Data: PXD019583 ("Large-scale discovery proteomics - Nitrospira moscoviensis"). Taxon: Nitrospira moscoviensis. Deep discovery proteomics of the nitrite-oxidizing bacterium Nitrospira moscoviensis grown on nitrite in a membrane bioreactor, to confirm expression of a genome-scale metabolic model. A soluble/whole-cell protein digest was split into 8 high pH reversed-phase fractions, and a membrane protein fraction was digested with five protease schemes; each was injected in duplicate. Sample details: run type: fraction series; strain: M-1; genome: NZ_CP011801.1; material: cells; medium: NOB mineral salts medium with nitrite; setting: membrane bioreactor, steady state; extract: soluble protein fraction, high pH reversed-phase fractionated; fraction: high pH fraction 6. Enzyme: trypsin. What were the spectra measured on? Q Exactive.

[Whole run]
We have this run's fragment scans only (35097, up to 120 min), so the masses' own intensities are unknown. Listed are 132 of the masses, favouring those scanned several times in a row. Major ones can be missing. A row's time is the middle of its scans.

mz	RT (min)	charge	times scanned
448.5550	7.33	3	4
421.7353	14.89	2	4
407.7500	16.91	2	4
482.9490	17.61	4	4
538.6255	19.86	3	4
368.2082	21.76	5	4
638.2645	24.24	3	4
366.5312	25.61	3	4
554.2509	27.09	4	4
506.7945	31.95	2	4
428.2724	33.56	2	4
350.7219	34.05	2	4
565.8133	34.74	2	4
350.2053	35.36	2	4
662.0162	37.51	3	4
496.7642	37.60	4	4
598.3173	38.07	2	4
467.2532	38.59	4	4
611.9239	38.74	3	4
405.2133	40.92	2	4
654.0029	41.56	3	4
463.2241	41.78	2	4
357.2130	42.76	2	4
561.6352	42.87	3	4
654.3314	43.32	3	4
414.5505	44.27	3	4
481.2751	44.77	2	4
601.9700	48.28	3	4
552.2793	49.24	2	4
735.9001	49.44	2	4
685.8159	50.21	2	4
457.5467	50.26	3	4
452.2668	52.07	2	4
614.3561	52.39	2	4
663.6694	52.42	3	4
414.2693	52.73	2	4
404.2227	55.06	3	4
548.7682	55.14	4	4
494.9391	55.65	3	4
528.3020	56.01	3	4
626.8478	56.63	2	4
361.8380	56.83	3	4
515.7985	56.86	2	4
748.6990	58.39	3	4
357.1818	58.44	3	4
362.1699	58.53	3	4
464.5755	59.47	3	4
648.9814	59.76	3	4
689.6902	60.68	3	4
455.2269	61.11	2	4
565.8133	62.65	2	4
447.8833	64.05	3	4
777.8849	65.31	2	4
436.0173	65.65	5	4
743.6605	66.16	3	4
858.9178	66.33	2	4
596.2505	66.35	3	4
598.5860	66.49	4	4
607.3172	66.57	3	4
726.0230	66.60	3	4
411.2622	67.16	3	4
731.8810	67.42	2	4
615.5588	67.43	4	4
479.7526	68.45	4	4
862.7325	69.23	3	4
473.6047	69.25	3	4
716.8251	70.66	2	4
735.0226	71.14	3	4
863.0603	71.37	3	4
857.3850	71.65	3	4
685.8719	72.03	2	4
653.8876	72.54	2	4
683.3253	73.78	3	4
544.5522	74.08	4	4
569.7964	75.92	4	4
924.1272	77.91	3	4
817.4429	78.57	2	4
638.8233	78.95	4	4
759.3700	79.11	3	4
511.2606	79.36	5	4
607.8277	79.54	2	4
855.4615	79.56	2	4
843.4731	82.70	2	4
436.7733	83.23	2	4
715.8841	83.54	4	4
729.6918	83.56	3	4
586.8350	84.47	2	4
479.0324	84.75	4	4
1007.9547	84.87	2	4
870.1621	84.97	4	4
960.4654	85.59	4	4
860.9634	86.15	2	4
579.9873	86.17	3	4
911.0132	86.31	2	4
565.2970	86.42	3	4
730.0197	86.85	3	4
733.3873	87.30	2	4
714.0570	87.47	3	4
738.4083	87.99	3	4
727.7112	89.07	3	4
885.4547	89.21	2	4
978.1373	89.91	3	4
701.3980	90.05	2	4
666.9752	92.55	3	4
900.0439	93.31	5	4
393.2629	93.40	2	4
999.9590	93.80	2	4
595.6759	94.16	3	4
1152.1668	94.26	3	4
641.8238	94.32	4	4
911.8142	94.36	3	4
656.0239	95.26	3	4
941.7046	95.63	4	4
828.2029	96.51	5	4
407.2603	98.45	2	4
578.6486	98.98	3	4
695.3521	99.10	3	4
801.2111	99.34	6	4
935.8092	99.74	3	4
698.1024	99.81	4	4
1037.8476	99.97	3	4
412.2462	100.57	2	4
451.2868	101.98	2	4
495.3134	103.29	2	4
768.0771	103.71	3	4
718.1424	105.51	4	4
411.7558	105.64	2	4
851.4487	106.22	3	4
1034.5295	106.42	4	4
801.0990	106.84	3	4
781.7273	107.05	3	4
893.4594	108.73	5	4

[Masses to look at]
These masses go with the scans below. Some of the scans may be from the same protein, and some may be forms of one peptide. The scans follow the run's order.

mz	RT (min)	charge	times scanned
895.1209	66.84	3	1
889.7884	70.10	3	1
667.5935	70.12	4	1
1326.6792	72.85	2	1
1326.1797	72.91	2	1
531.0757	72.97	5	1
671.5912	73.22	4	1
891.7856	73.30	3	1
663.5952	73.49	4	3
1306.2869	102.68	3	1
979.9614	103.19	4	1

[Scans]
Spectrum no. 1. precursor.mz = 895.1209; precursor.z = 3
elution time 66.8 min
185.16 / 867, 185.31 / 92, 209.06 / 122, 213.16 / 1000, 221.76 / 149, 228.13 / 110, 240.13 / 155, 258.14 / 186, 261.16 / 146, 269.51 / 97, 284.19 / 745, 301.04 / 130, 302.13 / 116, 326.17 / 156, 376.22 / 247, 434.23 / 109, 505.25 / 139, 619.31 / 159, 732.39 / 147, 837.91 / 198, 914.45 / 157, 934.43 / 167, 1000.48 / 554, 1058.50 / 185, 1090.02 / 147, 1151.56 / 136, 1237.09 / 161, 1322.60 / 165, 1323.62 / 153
Rank 1: VIAVSVDPLDSHKGW(+31.99)ISDINETQK
Posterior probability: 35%
From: Peroxiredoxin (bcp3, A0A0K2GCR5), if the peptide is right
Assigned peaks: 185.16 a2 | 213.16 b2 | 228.13 internal IN | 258.14 y2-NH3 | 284.19 b3 | 302.13 internal SVD | 326.17 internal DPL | 376.22 y3 | 505.25 y4 | 619.31 y5 | 732.39 y6 | 837.91 y14 2+ | 934.43 y8 | 1000.48 y17 2+ | 1322.60 y11

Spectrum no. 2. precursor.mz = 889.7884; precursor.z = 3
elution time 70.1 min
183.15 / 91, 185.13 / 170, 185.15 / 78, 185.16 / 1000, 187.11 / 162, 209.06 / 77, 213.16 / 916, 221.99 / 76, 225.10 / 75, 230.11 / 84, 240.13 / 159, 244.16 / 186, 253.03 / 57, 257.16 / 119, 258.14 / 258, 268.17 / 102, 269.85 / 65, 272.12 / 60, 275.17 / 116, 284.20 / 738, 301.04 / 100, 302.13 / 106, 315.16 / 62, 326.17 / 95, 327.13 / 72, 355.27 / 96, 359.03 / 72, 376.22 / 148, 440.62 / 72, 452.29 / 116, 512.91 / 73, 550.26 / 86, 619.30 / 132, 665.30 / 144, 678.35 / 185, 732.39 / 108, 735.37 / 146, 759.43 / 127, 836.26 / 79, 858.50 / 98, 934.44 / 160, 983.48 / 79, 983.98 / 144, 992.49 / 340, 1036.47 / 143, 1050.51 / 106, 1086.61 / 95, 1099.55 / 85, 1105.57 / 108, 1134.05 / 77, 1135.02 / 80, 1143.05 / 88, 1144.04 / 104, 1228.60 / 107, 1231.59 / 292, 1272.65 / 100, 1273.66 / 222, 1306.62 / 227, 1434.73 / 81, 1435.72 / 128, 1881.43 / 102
Rank 1: VIAVSVDPLDSHKGW(+15.99)ISDINETQK
Posterior probability: 70%
From: Peroxiredoxin (bcp3, A0A0K2GCR5), if the peptide is right
Assigned peaks: 185.13 internal IA | 185.16 a2 | 187.11 internal VS | 213.16 b2 | 225.10 internal SH | 230.11 internal TQ | 257.16 y2-H2O | 258.14 y2-NH3 | 275.17 y2 | 284.20 b3 | 302.13 internal SVD | 326.17 internal DPL | 376.22 y3 | 452.29 b5-H2O | 550.26 internal PLDSH | 619.30 y5 | 678.35 internal PLDSHK | 732.39 y6 | 934.44 y8 | 983.48 y17-H2O 2+ | 983.98 y17-NH3 2+ | 992.49 y17 2+ | 1134.05 y20-H2O 2+ | 1143.05 y20 2+ | 1231.59 y10-H2O | 1306.62 y11 | 1434.73 y12 | 1435.72 y12 isotope

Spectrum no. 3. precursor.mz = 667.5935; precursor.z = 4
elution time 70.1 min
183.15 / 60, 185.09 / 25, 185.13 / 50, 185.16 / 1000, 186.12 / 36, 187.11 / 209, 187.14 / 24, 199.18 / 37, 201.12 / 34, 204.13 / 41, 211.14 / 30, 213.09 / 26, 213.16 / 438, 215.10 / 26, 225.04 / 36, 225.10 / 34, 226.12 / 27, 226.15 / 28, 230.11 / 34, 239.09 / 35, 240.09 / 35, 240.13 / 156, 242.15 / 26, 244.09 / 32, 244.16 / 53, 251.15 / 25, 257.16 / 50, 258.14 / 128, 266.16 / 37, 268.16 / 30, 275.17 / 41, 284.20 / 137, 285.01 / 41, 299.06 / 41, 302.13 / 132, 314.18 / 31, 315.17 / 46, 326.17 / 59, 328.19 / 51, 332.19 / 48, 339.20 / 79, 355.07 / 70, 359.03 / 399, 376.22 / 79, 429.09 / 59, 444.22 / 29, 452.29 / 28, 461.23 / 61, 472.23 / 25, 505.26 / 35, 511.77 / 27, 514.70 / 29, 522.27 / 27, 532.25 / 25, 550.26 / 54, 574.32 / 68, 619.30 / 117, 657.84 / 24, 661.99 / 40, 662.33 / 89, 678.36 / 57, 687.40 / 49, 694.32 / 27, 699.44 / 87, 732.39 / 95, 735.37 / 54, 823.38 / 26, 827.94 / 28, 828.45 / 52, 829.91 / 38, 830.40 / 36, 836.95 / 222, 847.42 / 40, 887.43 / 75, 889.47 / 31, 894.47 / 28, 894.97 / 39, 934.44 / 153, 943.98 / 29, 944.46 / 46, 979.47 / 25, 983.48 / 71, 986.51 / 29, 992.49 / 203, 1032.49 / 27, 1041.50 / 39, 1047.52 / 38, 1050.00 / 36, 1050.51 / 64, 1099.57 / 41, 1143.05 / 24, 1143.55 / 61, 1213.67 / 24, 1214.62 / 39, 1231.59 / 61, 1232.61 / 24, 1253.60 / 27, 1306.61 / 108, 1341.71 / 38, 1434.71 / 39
Rank 1: VIAVSVDPLDSHKGW(+15.99)ISDINETQK
Posterior probability: 75%
From: Peroxiredoxin (bcp3, A0A0K2GCR5), if the peptide is right
Assigned peaks: 183.15 internal PL-CO | 185.09 internal DP-CO | 185.13 internal IA | 185.16 a2 | 186.12 internal KG | 187.11 internal VS | 201.12 internal IS | 211.14 internal PL | 213.09 internal DP | 213.16 b2 | 215.10 internal VD | 225.10 internal SH | 230.11 internal TQ | 244.09 internal NE | 257.16 y2-H2O | 258.14 y2-NH3 | 266.16 internal HK | 275.17 y2 | 284.20 b3 | 302.13 internal SVD | 326.17 internal DPL | 376.22 y3 | 452.29 b5-H2O | 505.26 y4 | 550.26 internal PLDSH | 619.30 y5 | 661.99 y17 3+ | 662.33 y17 3+ isotope | 678.36 internal PLDSHK | 732.39 y6 | 829.91 y14 2+ | 830.40 y7-NH3 | 847.42 y7 | 887.43 y15 2+ | 934.44 y8 | 943.98 y16 2+ | 983.48 y17-H2O 2+ | 992.49 y17 2+ | 1041.50 y18-NH3 2+ | 1047.52 y9 | 1050.00 y18 2+ | 1050.51 y18 2+ isotope | 1143.05 y20 2+ | 1143.55 y20 2+ isotope | 1231.59 y10-H2O | 1306.61 y11 | 1434.71 y12

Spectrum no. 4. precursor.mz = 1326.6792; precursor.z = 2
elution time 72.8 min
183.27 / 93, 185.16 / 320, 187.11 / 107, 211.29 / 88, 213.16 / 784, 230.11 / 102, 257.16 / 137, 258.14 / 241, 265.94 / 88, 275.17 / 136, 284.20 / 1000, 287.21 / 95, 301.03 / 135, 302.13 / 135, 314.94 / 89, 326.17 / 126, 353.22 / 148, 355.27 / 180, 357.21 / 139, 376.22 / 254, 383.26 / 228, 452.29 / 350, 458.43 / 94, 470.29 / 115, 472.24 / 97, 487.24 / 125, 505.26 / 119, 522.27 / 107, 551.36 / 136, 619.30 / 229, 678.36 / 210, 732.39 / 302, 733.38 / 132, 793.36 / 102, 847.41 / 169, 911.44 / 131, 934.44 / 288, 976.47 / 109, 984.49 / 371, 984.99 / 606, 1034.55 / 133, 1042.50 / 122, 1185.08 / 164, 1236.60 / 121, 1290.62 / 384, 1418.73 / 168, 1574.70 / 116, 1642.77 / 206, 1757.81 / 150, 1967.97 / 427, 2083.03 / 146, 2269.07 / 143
Rank 1: VIAVSVDPLDSHKGWISDINETQK isolated at M+1
Posterior probability: 99%
From: Peroxiredoxin (bcp3, A0A0K2GCR5)
Assigned peaks: 185.16 a2 | 187.11 internal VS | 213.16 b2 | 230.11 internal TQ | 257.16 y2-H2O | 258.14 y2-NH3 | 275.17 y2 | 284.20 b3 | 302.13 internal SVD | 326.17 internal DPL | 355.27 a4 | 357.21 internal AVSV | 376.22 y3 | 383.26 b4 | 452.29 b5-H2O | 470.29 b5 | 487.24 y4-H2O | 505.26 y4 | 551.36 b6-H2O | 619.30 y5 | 678.36 internal PLDSHK | 732.39 y6 | 847.41 y7 | 934.44 y8 | 984.49 y17 2+ | 984.99 y17 2+ isotope | 1290.62 y11 | 1418.73 y12 | 1967.97 y17 | 2083.03 y18 | 2269.07 y20

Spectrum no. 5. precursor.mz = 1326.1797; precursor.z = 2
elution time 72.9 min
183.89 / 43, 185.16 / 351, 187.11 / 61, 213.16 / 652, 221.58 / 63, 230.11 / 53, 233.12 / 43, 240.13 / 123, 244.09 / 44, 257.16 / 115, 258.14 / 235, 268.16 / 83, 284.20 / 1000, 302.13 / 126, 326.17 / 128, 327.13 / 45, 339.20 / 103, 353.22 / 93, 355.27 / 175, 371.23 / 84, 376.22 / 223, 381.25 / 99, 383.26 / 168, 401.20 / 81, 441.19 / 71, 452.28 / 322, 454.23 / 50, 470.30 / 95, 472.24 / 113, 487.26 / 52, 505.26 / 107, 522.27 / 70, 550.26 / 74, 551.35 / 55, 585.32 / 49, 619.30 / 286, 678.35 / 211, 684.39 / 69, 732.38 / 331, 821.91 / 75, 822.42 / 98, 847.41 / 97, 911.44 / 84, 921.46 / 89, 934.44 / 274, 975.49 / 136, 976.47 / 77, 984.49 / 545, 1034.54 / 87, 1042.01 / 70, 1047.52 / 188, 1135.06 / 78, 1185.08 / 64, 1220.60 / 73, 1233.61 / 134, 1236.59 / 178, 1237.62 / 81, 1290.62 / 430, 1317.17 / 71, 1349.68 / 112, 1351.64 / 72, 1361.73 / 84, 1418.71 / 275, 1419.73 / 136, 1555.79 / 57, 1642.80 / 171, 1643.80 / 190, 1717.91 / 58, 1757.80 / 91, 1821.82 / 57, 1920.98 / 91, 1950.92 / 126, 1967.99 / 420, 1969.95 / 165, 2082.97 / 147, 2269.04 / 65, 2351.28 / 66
Rank 1: VIAVSVDPLDSHKGWISDINETQK
Posterior probability: 99%
From: Peroxiredoxin (bcp3, A0A0K2GCR5)
Assigned peaks: 185.16 a2 | 187.11 internal VS | 213.16 b2 | 230.11 internal TQ | 257.16 y2-H2O | 258.14 y2-NH3 | 284.20 b3 | 302.13 internal SVD | 326.17 internal DPL | 355.27 a4 | 371.23 internal IAVS | 376.22 y3 | 383.26 b4 | 401.20 internal VSVD | 441.19 internal DPLD | 452.28 b5-H2O | 470.30 b5 | 487.26 y4-H2O | 505.26 y4 | 550.26 internal PLDSH | 551.35 b6-H2O | 619.30 y5 | 678.35 internal PLDSHK | 684.39 b7 | 732.38 y6 | 821.91 y14 2+ | 822.42 y14 2+ isotope | 847.41 y7 | 934.44 y8 | 975.49 y17-H2O 2+ | 984.49 y17 2+ | 1042.01 y18 2+ | 1047.52 y9 | 1135.06 y20 2+ | 1233.61 y10 | 1290.62 y11 | 1317.17 prec-H2O 2+ | 1361.73 b13 | 1418.71 y12 | 1555.79 y13 | 1642.80 y14 | 1643.80 y14 isotope | 1717.91 b16 | 1757.80 y15 | 1950.92 y17-NH3 | 1967.99 y17 | 2082.97 y18

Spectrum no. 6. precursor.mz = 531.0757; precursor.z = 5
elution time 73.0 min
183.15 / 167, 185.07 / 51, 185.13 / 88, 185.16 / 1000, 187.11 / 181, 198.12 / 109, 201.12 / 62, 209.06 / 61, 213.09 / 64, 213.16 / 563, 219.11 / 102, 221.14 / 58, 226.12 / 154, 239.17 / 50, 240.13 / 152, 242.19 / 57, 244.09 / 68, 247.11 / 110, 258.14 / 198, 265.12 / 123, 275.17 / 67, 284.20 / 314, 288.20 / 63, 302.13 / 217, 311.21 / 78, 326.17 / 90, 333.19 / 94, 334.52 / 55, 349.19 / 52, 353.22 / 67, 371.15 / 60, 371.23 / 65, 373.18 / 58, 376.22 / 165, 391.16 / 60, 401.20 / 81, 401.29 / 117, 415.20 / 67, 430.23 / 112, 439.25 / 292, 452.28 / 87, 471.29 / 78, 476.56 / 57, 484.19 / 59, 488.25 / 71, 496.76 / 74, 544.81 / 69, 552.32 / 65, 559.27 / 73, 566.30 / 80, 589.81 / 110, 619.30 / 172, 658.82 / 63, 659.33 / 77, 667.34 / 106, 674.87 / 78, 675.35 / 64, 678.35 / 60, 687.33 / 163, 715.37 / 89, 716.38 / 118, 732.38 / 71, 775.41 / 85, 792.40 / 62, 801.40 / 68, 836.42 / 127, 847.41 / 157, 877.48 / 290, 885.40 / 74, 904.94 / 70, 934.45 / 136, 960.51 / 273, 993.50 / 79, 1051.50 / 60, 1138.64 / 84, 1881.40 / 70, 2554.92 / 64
The same neutral mass as scan 5, at another charge and at about the same time. Shared peaks include scan 5's b2, b3, y3, y5, y6, y7 and y8.
Rank 1: VIAVSVDPLDSHKGWISDINETQK
Posterior probability: 90%
From: Peroxiredoxin (bcp3, A0A0K2GCR5)
Assigned peaks: 185.16 a2 | 213.16 b2 | 258.14 y2-NH3 | 275.17 y2 | 284.20 b3 | 302.13 internal SVD | 326.17 internal DPL | 371.23 internal IAVS | 376.22 y3 | 401.20 internal VSVD | 452.28 b5-H2O | 619.30 y5 | 715.37 y6-NH3 | 716.38 b20 3+ | 732.38 y6 | 847.41 y7 | 934.45 y8 | 960.51 b18 2+

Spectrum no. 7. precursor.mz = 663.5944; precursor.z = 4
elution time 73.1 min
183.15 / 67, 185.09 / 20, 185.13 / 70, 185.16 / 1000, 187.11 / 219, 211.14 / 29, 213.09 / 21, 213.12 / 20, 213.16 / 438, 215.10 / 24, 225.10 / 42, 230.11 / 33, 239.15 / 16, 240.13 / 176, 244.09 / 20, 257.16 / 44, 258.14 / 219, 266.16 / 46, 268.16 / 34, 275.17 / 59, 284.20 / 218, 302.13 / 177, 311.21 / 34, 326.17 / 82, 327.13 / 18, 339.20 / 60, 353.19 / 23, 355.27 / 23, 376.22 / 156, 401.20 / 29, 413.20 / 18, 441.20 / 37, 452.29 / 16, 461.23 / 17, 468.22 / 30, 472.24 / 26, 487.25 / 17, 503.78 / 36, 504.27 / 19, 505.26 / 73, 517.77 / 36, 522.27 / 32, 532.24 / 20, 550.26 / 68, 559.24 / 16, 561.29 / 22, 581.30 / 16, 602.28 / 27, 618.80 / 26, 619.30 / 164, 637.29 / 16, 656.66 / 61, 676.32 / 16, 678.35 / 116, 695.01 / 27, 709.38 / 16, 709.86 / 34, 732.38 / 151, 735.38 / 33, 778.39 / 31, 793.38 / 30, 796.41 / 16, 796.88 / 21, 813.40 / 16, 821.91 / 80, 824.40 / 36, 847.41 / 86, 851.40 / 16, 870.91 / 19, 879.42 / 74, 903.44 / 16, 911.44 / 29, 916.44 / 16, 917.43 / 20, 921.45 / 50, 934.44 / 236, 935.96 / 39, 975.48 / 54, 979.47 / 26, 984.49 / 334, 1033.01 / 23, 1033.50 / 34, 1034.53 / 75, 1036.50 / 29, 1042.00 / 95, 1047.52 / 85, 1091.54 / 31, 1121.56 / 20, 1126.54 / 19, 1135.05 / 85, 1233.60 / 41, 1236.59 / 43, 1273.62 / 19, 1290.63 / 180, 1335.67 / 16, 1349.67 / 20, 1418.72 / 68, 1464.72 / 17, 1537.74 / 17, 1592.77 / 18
The same neutral mass as scan 5, in a different charge state and at about the same time. Recurring here: that scan's y9, y10, y11, y12, y14 2+, y17 2+, y18 2+ and y20 2+.
Rank 1: VIAVSVDPLDSHKGWISDINETQK
Posterior probability: 99%
From: Peroxiredoxin (bcp3, A0A0K2GCR5)
Assigned peaks: 183.15 internal PL-CO | 185.09 internal DP-CO | 185.13 internal IA | 185.16 a2 | 187.11 internal VS | 211.14 internal PL | 213.09 internal DP | 213.16 b2 | 215.10 internal VD | 225.10 internal SH | 230.11 internal TQ | 244.09 internal NE | 257.16 y2-H2O | 258.14 y2-NH3 | 266.16 internal HK | 275.17 y2 | 284.20 b3 | 302.13 internal SVD | 326.17 internal DPL | 353.19 internal SHK | 376.22 y3 | 401.20 internal VSVD | 413.20 internal PLDS | 441.20 internal DPLD | 452.29 b5-H2O | 468.22 internal DSHK | 487.25 y4-H2O | 505.26 y4 | 550.26 internal PLDSH | 602.28 y5-NH3 | 619.30 y5 | 656.66 y17 3+ | 678.35 b19 3+ | 695.01 y18 3+ | 709.86 y12 2+ | 732.38 y6 | 778.39 y13 2+ | 821.91 y14 2+ | 847.41 y7 | 870.91 y15-NH3 2+ | 879.42 y15 2+ | 916.44 y8-H2O | 934.44 y8 | 935.96 y16 2+ | 975.48 y17-H2O 2+ | 984.49 y17 2+ | 1033.50 y18-NH3 2+ | 1042.00 y18 2+ | 1047.52 y9 | 1091.54 y19 2+ | 1126.54 y20-NH3 2+ | 1135.05 y20 2+ | 1233.60 y10 | 1290.63 y11 | 1418.72 y12

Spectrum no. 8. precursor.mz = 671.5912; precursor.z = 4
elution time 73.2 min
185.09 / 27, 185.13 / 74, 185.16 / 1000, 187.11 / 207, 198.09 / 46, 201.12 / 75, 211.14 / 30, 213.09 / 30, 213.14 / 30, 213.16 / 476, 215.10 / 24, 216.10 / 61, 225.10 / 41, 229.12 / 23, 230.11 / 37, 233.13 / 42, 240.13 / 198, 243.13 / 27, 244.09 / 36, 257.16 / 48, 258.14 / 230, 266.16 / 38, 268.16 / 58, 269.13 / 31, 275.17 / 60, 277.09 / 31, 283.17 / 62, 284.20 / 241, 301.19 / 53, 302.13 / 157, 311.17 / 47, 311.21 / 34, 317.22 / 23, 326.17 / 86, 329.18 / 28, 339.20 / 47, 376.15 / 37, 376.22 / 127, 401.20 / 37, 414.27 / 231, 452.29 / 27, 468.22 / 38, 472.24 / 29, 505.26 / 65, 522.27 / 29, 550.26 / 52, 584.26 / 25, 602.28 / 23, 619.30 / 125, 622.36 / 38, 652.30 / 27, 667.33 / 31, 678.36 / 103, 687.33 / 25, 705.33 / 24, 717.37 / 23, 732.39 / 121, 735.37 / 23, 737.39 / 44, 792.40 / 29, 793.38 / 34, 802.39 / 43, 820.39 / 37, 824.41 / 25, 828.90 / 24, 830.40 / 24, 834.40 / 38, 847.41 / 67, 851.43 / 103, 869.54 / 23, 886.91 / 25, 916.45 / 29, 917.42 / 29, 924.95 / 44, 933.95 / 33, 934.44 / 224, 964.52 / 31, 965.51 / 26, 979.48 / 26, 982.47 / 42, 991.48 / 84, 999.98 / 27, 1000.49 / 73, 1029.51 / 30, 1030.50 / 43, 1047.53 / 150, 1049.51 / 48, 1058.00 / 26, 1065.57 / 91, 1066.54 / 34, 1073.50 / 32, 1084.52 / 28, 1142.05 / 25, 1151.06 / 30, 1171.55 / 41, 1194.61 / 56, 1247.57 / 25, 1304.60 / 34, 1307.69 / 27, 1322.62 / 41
Against scan 7, the neutral mass is about 31.99 Da heavier. The peaks in common include that scan's y2, y3, y4, y5, y6, y7, y8 and y9. Moved by the same mass, divided by the ion's charge: that scan's y11 to 1322.62, y17 2+ to 1000.49, y17 3+ to 667.33, y18 2+ to 1058.00, y20 2+ to 1151.06.
Rank 1: VIAVSVDPLDSHKGW(+31.99)ISDINETQK
Posterior probability: 90%
From: Peroxiredoxin (bcp3, A0A0K2GCR5)
Assigned peaks: 185.09 internal DP-CO | 185.13 internal IA | 185.16 a2 | 187.11 internal VS | 201.12 internal IS | 211.14 internal PL | 213.09 internal DP | 213.16 b2 | 215.10 internal VD | 216.10 internal NE-CO | 225.10 internal SH | 229.12 internal LD | 230.11 internal TQ | 244.09 internal NE | 257.16 y2-H2O | 258.14 y2-NH3 | 266.16 internal HK | 275.17 y2 | 284.20 b3 | 302.13 internal SVD | 326.17 internal DPL | 376.22 y3 | 401.20 internal VSVD | 452.29 b5-H2O | 468.22 internal DSHK | 505.26 y4 | 550.26 internal PLDSH | 619.30 y5 | 667.33 y17 3+ | 678.36 internal PLDSHK | 732.39 y6 | 824.41 y22 3+ | 828.90 y14-H2O 2+ | 847.41 y7 | 886.91 y15-NH3 2+ | 917.42 y8-NH3 | 934.44 y8 | 991.48 y17-H2O 2+ | 1000.49 y17 2+ | 1029.51 y9-H2O | 1030.50 y9-NH3 | 1047.53 y9 | 1058.00 y18 2+ | 1142.05 y20-H2O 2+ | 1151.06 y20 2+ | 1304.60 y11-H2O | 1322.62 y11

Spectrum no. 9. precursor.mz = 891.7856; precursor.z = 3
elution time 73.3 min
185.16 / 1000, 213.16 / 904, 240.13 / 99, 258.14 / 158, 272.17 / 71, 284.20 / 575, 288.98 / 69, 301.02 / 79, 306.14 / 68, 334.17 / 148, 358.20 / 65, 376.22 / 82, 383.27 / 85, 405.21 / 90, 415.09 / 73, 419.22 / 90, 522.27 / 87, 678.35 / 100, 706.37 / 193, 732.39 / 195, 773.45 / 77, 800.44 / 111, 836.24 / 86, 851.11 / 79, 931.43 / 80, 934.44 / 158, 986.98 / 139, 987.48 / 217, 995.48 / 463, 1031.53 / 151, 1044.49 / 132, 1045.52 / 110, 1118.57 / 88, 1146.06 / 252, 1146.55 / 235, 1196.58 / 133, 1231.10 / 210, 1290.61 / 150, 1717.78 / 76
Rank 1: VIAVSVDPLDSHKGWISDINETQK with a sodium ion in place of a proton (+21.982 Da); the site is not settled
Posterior probability: 40%
From: Peroxiredoxin (bcp3, A0A0K2GCR5), if the peptide is right
Assigned peaks: 185.16 a2 | 213.16 b2 | 258.14 y2-NH3 | 284.20 b3 | 358.20 y3-H2O | 376.22 y3 | 383.27 b4 | 732.39 y6 | 934.44 y8 | 986.98 y17-NH3 2+ | 987.48 y17-NH3 2+ isotope | 995.48 y17 2+ | 1031.53 b10 | 1044.49 y18-NH3 2+ | 1118.57 b11 | 1146.06 y20 2+ | 1231.10 y22 2+ | 1290.61 y11

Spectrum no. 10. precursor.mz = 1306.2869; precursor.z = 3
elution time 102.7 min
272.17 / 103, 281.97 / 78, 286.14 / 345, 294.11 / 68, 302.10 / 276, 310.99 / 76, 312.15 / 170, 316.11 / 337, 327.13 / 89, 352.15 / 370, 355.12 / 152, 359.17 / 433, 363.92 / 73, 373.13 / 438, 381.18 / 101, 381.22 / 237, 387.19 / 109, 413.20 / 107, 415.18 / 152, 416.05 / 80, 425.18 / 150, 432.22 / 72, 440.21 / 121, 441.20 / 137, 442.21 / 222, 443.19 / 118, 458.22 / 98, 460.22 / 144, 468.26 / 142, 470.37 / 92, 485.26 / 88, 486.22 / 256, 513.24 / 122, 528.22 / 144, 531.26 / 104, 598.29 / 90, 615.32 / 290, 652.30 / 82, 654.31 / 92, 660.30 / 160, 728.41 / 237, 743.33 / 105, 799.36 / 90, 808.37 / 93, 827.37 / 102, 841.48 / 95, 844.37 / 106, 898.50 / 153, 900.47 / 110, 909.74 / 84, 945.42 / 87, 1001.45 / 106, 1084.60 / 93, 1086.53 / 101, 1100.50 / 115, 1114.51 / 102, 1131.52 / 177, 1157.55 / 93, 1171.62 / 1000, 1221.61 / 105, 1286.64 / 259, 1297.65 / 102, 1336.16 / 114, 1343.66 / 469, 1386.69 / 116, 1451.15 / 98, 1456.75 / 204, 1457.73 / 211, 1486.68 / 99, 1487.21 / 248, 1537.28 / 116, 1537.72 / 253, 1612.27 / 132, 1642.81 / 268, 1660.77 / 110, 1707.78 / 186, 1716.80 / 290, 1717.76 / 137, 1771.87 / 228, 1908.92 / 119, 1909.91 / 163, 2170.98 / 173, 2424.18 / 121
Rank 1: LGDEAPNFTAETTEGTINFHEWLGN(+0.98)SWGILFSHPK
Posterior probability: 99%
From: Peroxiredoxin (bcp3, A0A0K2GCR5)
Assigned peaks: 286.14 b3 | 302.10 internal GDE | 316.11 internal DEA | 359.17 internal PNF | 373.13 internal GDEA | 381.22 y3 | 387.19 a4 | 415.18 b4 | 458.22 a5 | 460.22 internal PNFT | 468.26 y4 | 486.22 b5 | 528.22 internal NFHE | 531.26 internal PNFTA | 598.29 y5-NH3 | 615.32 y5 | 660.30 internal PNFTAE | 728.41 y6 | 827.37 b8-NH3 | 841.48 y7 | 844.37 b8 | 898.50 y8 | 945.42 b9 | 1084.60 y9 | 1171.62 y10 | 1286.64 y11 | 1336.16 y23 2+ | 1343.66 y12 | 1386.69 y24 2+ | 1456.75 y13 | 1486.68 y26 2+ | 1642.81 y14 | 1707.78 y30-NH3 2+ | 1716.80 b31-NH3 2+ | 1771.87 y15 | 1908.92 y16 | 1909.91 y16 isotope | 2424.18 y21-NH3

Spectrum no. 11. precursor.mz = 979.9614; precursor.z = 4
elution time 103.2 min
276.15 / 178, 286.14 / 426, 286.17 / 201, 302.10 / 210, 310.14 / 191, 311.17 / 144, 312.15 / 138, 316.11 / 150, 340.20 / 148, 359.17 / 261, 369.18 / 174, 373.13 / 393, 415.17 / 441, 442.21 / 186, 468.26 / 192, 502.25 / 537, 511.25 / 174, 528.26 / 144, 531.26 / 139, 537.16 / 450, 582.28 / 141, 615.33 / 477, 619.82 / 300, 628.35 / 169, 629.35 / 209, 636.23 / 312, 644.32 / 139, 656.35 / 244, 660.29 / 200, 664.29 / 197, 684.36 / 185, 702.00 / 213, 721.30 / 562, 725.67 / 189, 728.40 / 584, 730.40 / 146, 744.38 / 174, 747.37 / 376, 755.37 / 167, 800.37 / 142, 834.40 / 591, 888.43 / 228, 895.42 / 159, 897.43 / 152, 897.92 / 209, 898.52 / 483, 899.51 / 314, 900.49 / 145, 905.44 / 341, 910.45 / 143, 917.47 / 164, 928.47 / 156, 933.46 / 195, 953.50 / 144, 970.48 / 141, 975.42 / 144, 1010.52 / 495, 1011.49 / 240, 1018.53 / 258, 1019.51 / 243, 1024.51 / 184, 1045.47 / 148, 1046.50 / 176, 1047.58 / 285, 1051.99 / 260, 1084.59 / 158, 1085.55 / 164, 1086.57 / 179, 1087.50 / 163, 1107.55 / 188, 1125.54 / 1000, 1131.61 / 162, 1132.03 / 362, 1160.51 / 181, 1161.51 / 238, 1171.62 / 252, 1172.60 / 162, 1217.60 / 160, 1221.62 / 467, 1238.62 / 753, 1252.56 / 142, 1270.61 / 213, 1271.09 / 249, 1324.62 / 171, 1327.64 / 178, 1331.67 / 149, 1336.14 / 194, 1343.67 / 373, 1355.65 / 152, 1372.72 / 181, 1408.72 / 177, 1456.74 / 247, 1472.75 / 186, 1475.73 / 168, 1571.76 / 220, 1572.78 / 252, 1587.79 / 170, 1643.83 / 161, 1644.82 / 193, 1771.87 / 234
The same neutral mass as scan 10, in a different charge state. The peaks in common include scan 10's y6, y8, y9, y10, y12, y13, y15 and y23 2+.
Rank 1: LGDEAPNFTAETTEGTINFHEWLGN(+0.98)SWGILFSHPK
Posterior probability: 85%
From: Peroxiredoxin (bcp3, A0A0K2GCR5)
Assigned peaks: 286.14 b3 | 468.26 y4 | 615.33 y5 | 728.40 y6 | 898.52 y8 | 1019.51 y17-H2O 2+ | 1084.59 y9 | 1171.62 y10 | 1327.64 y23-NH3 2+ | 1336.14 y23 2+ | 1343.67 y12 | 1456.74 y13 | 1771.87 y15

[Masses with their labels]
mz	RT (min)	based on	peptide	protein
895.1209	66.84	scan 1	VIAVSVDPLDSHKGW(+31.99)ISDINETQK (only a guess)	bcp3, if the peptide is right
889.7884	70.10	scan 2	VIAVSVDPLDSHKGW(+15.99)ISDINETQK (uncertain)	bcp3, if the peptide is right
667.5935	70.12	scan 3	VIAVSVDPLDSHKGW(+15.99)ISDINETQK (uncertain)	bcp3, if the peptide is right
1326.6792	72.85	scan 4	VIAVSVDPLDSHKGWISDINETQK isolated at M+1	bcp3
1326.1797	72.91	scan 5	VIAVSVDPLDSHKGWISDINETQK	bcp3
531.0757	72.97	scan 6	VIAVSVDPLDSHKGWISDINETQK	bcp3
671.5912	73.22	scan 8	VIAVSVDPLDSHKGW(+31.99)ISDINETQK	bcp3
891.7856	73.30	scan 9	VIAVSVDPLDSHKGWISDINETQK with a sodium ion in place of a proton (+21.982 Da); the site is not settled (only a guess)	bcp3, if the peptide is right
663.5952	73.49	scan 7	VIAVSVDPLDSHKGWISDINETQK	bcp3
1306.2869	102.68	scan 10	LGDEAPNFTAETTEGTINFHEWLGN(+0.98)SWGILFSHPK	bcp3
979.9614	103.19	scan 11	LGDEAPNFTAETTEGTINFHEWLGN(+0.98)SWGILFSHPK	bcp3

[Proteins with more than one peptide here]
- Scans 4, 5, 6, 7, 8, 10 and 11: 2 peptides of Peroxiredoxin (bcp3, A0A0K2GCR5). These scans cover residues 5-39 and 66-89 of its 211 residues. Scans 1, 2, 3 and 9 may belong here too.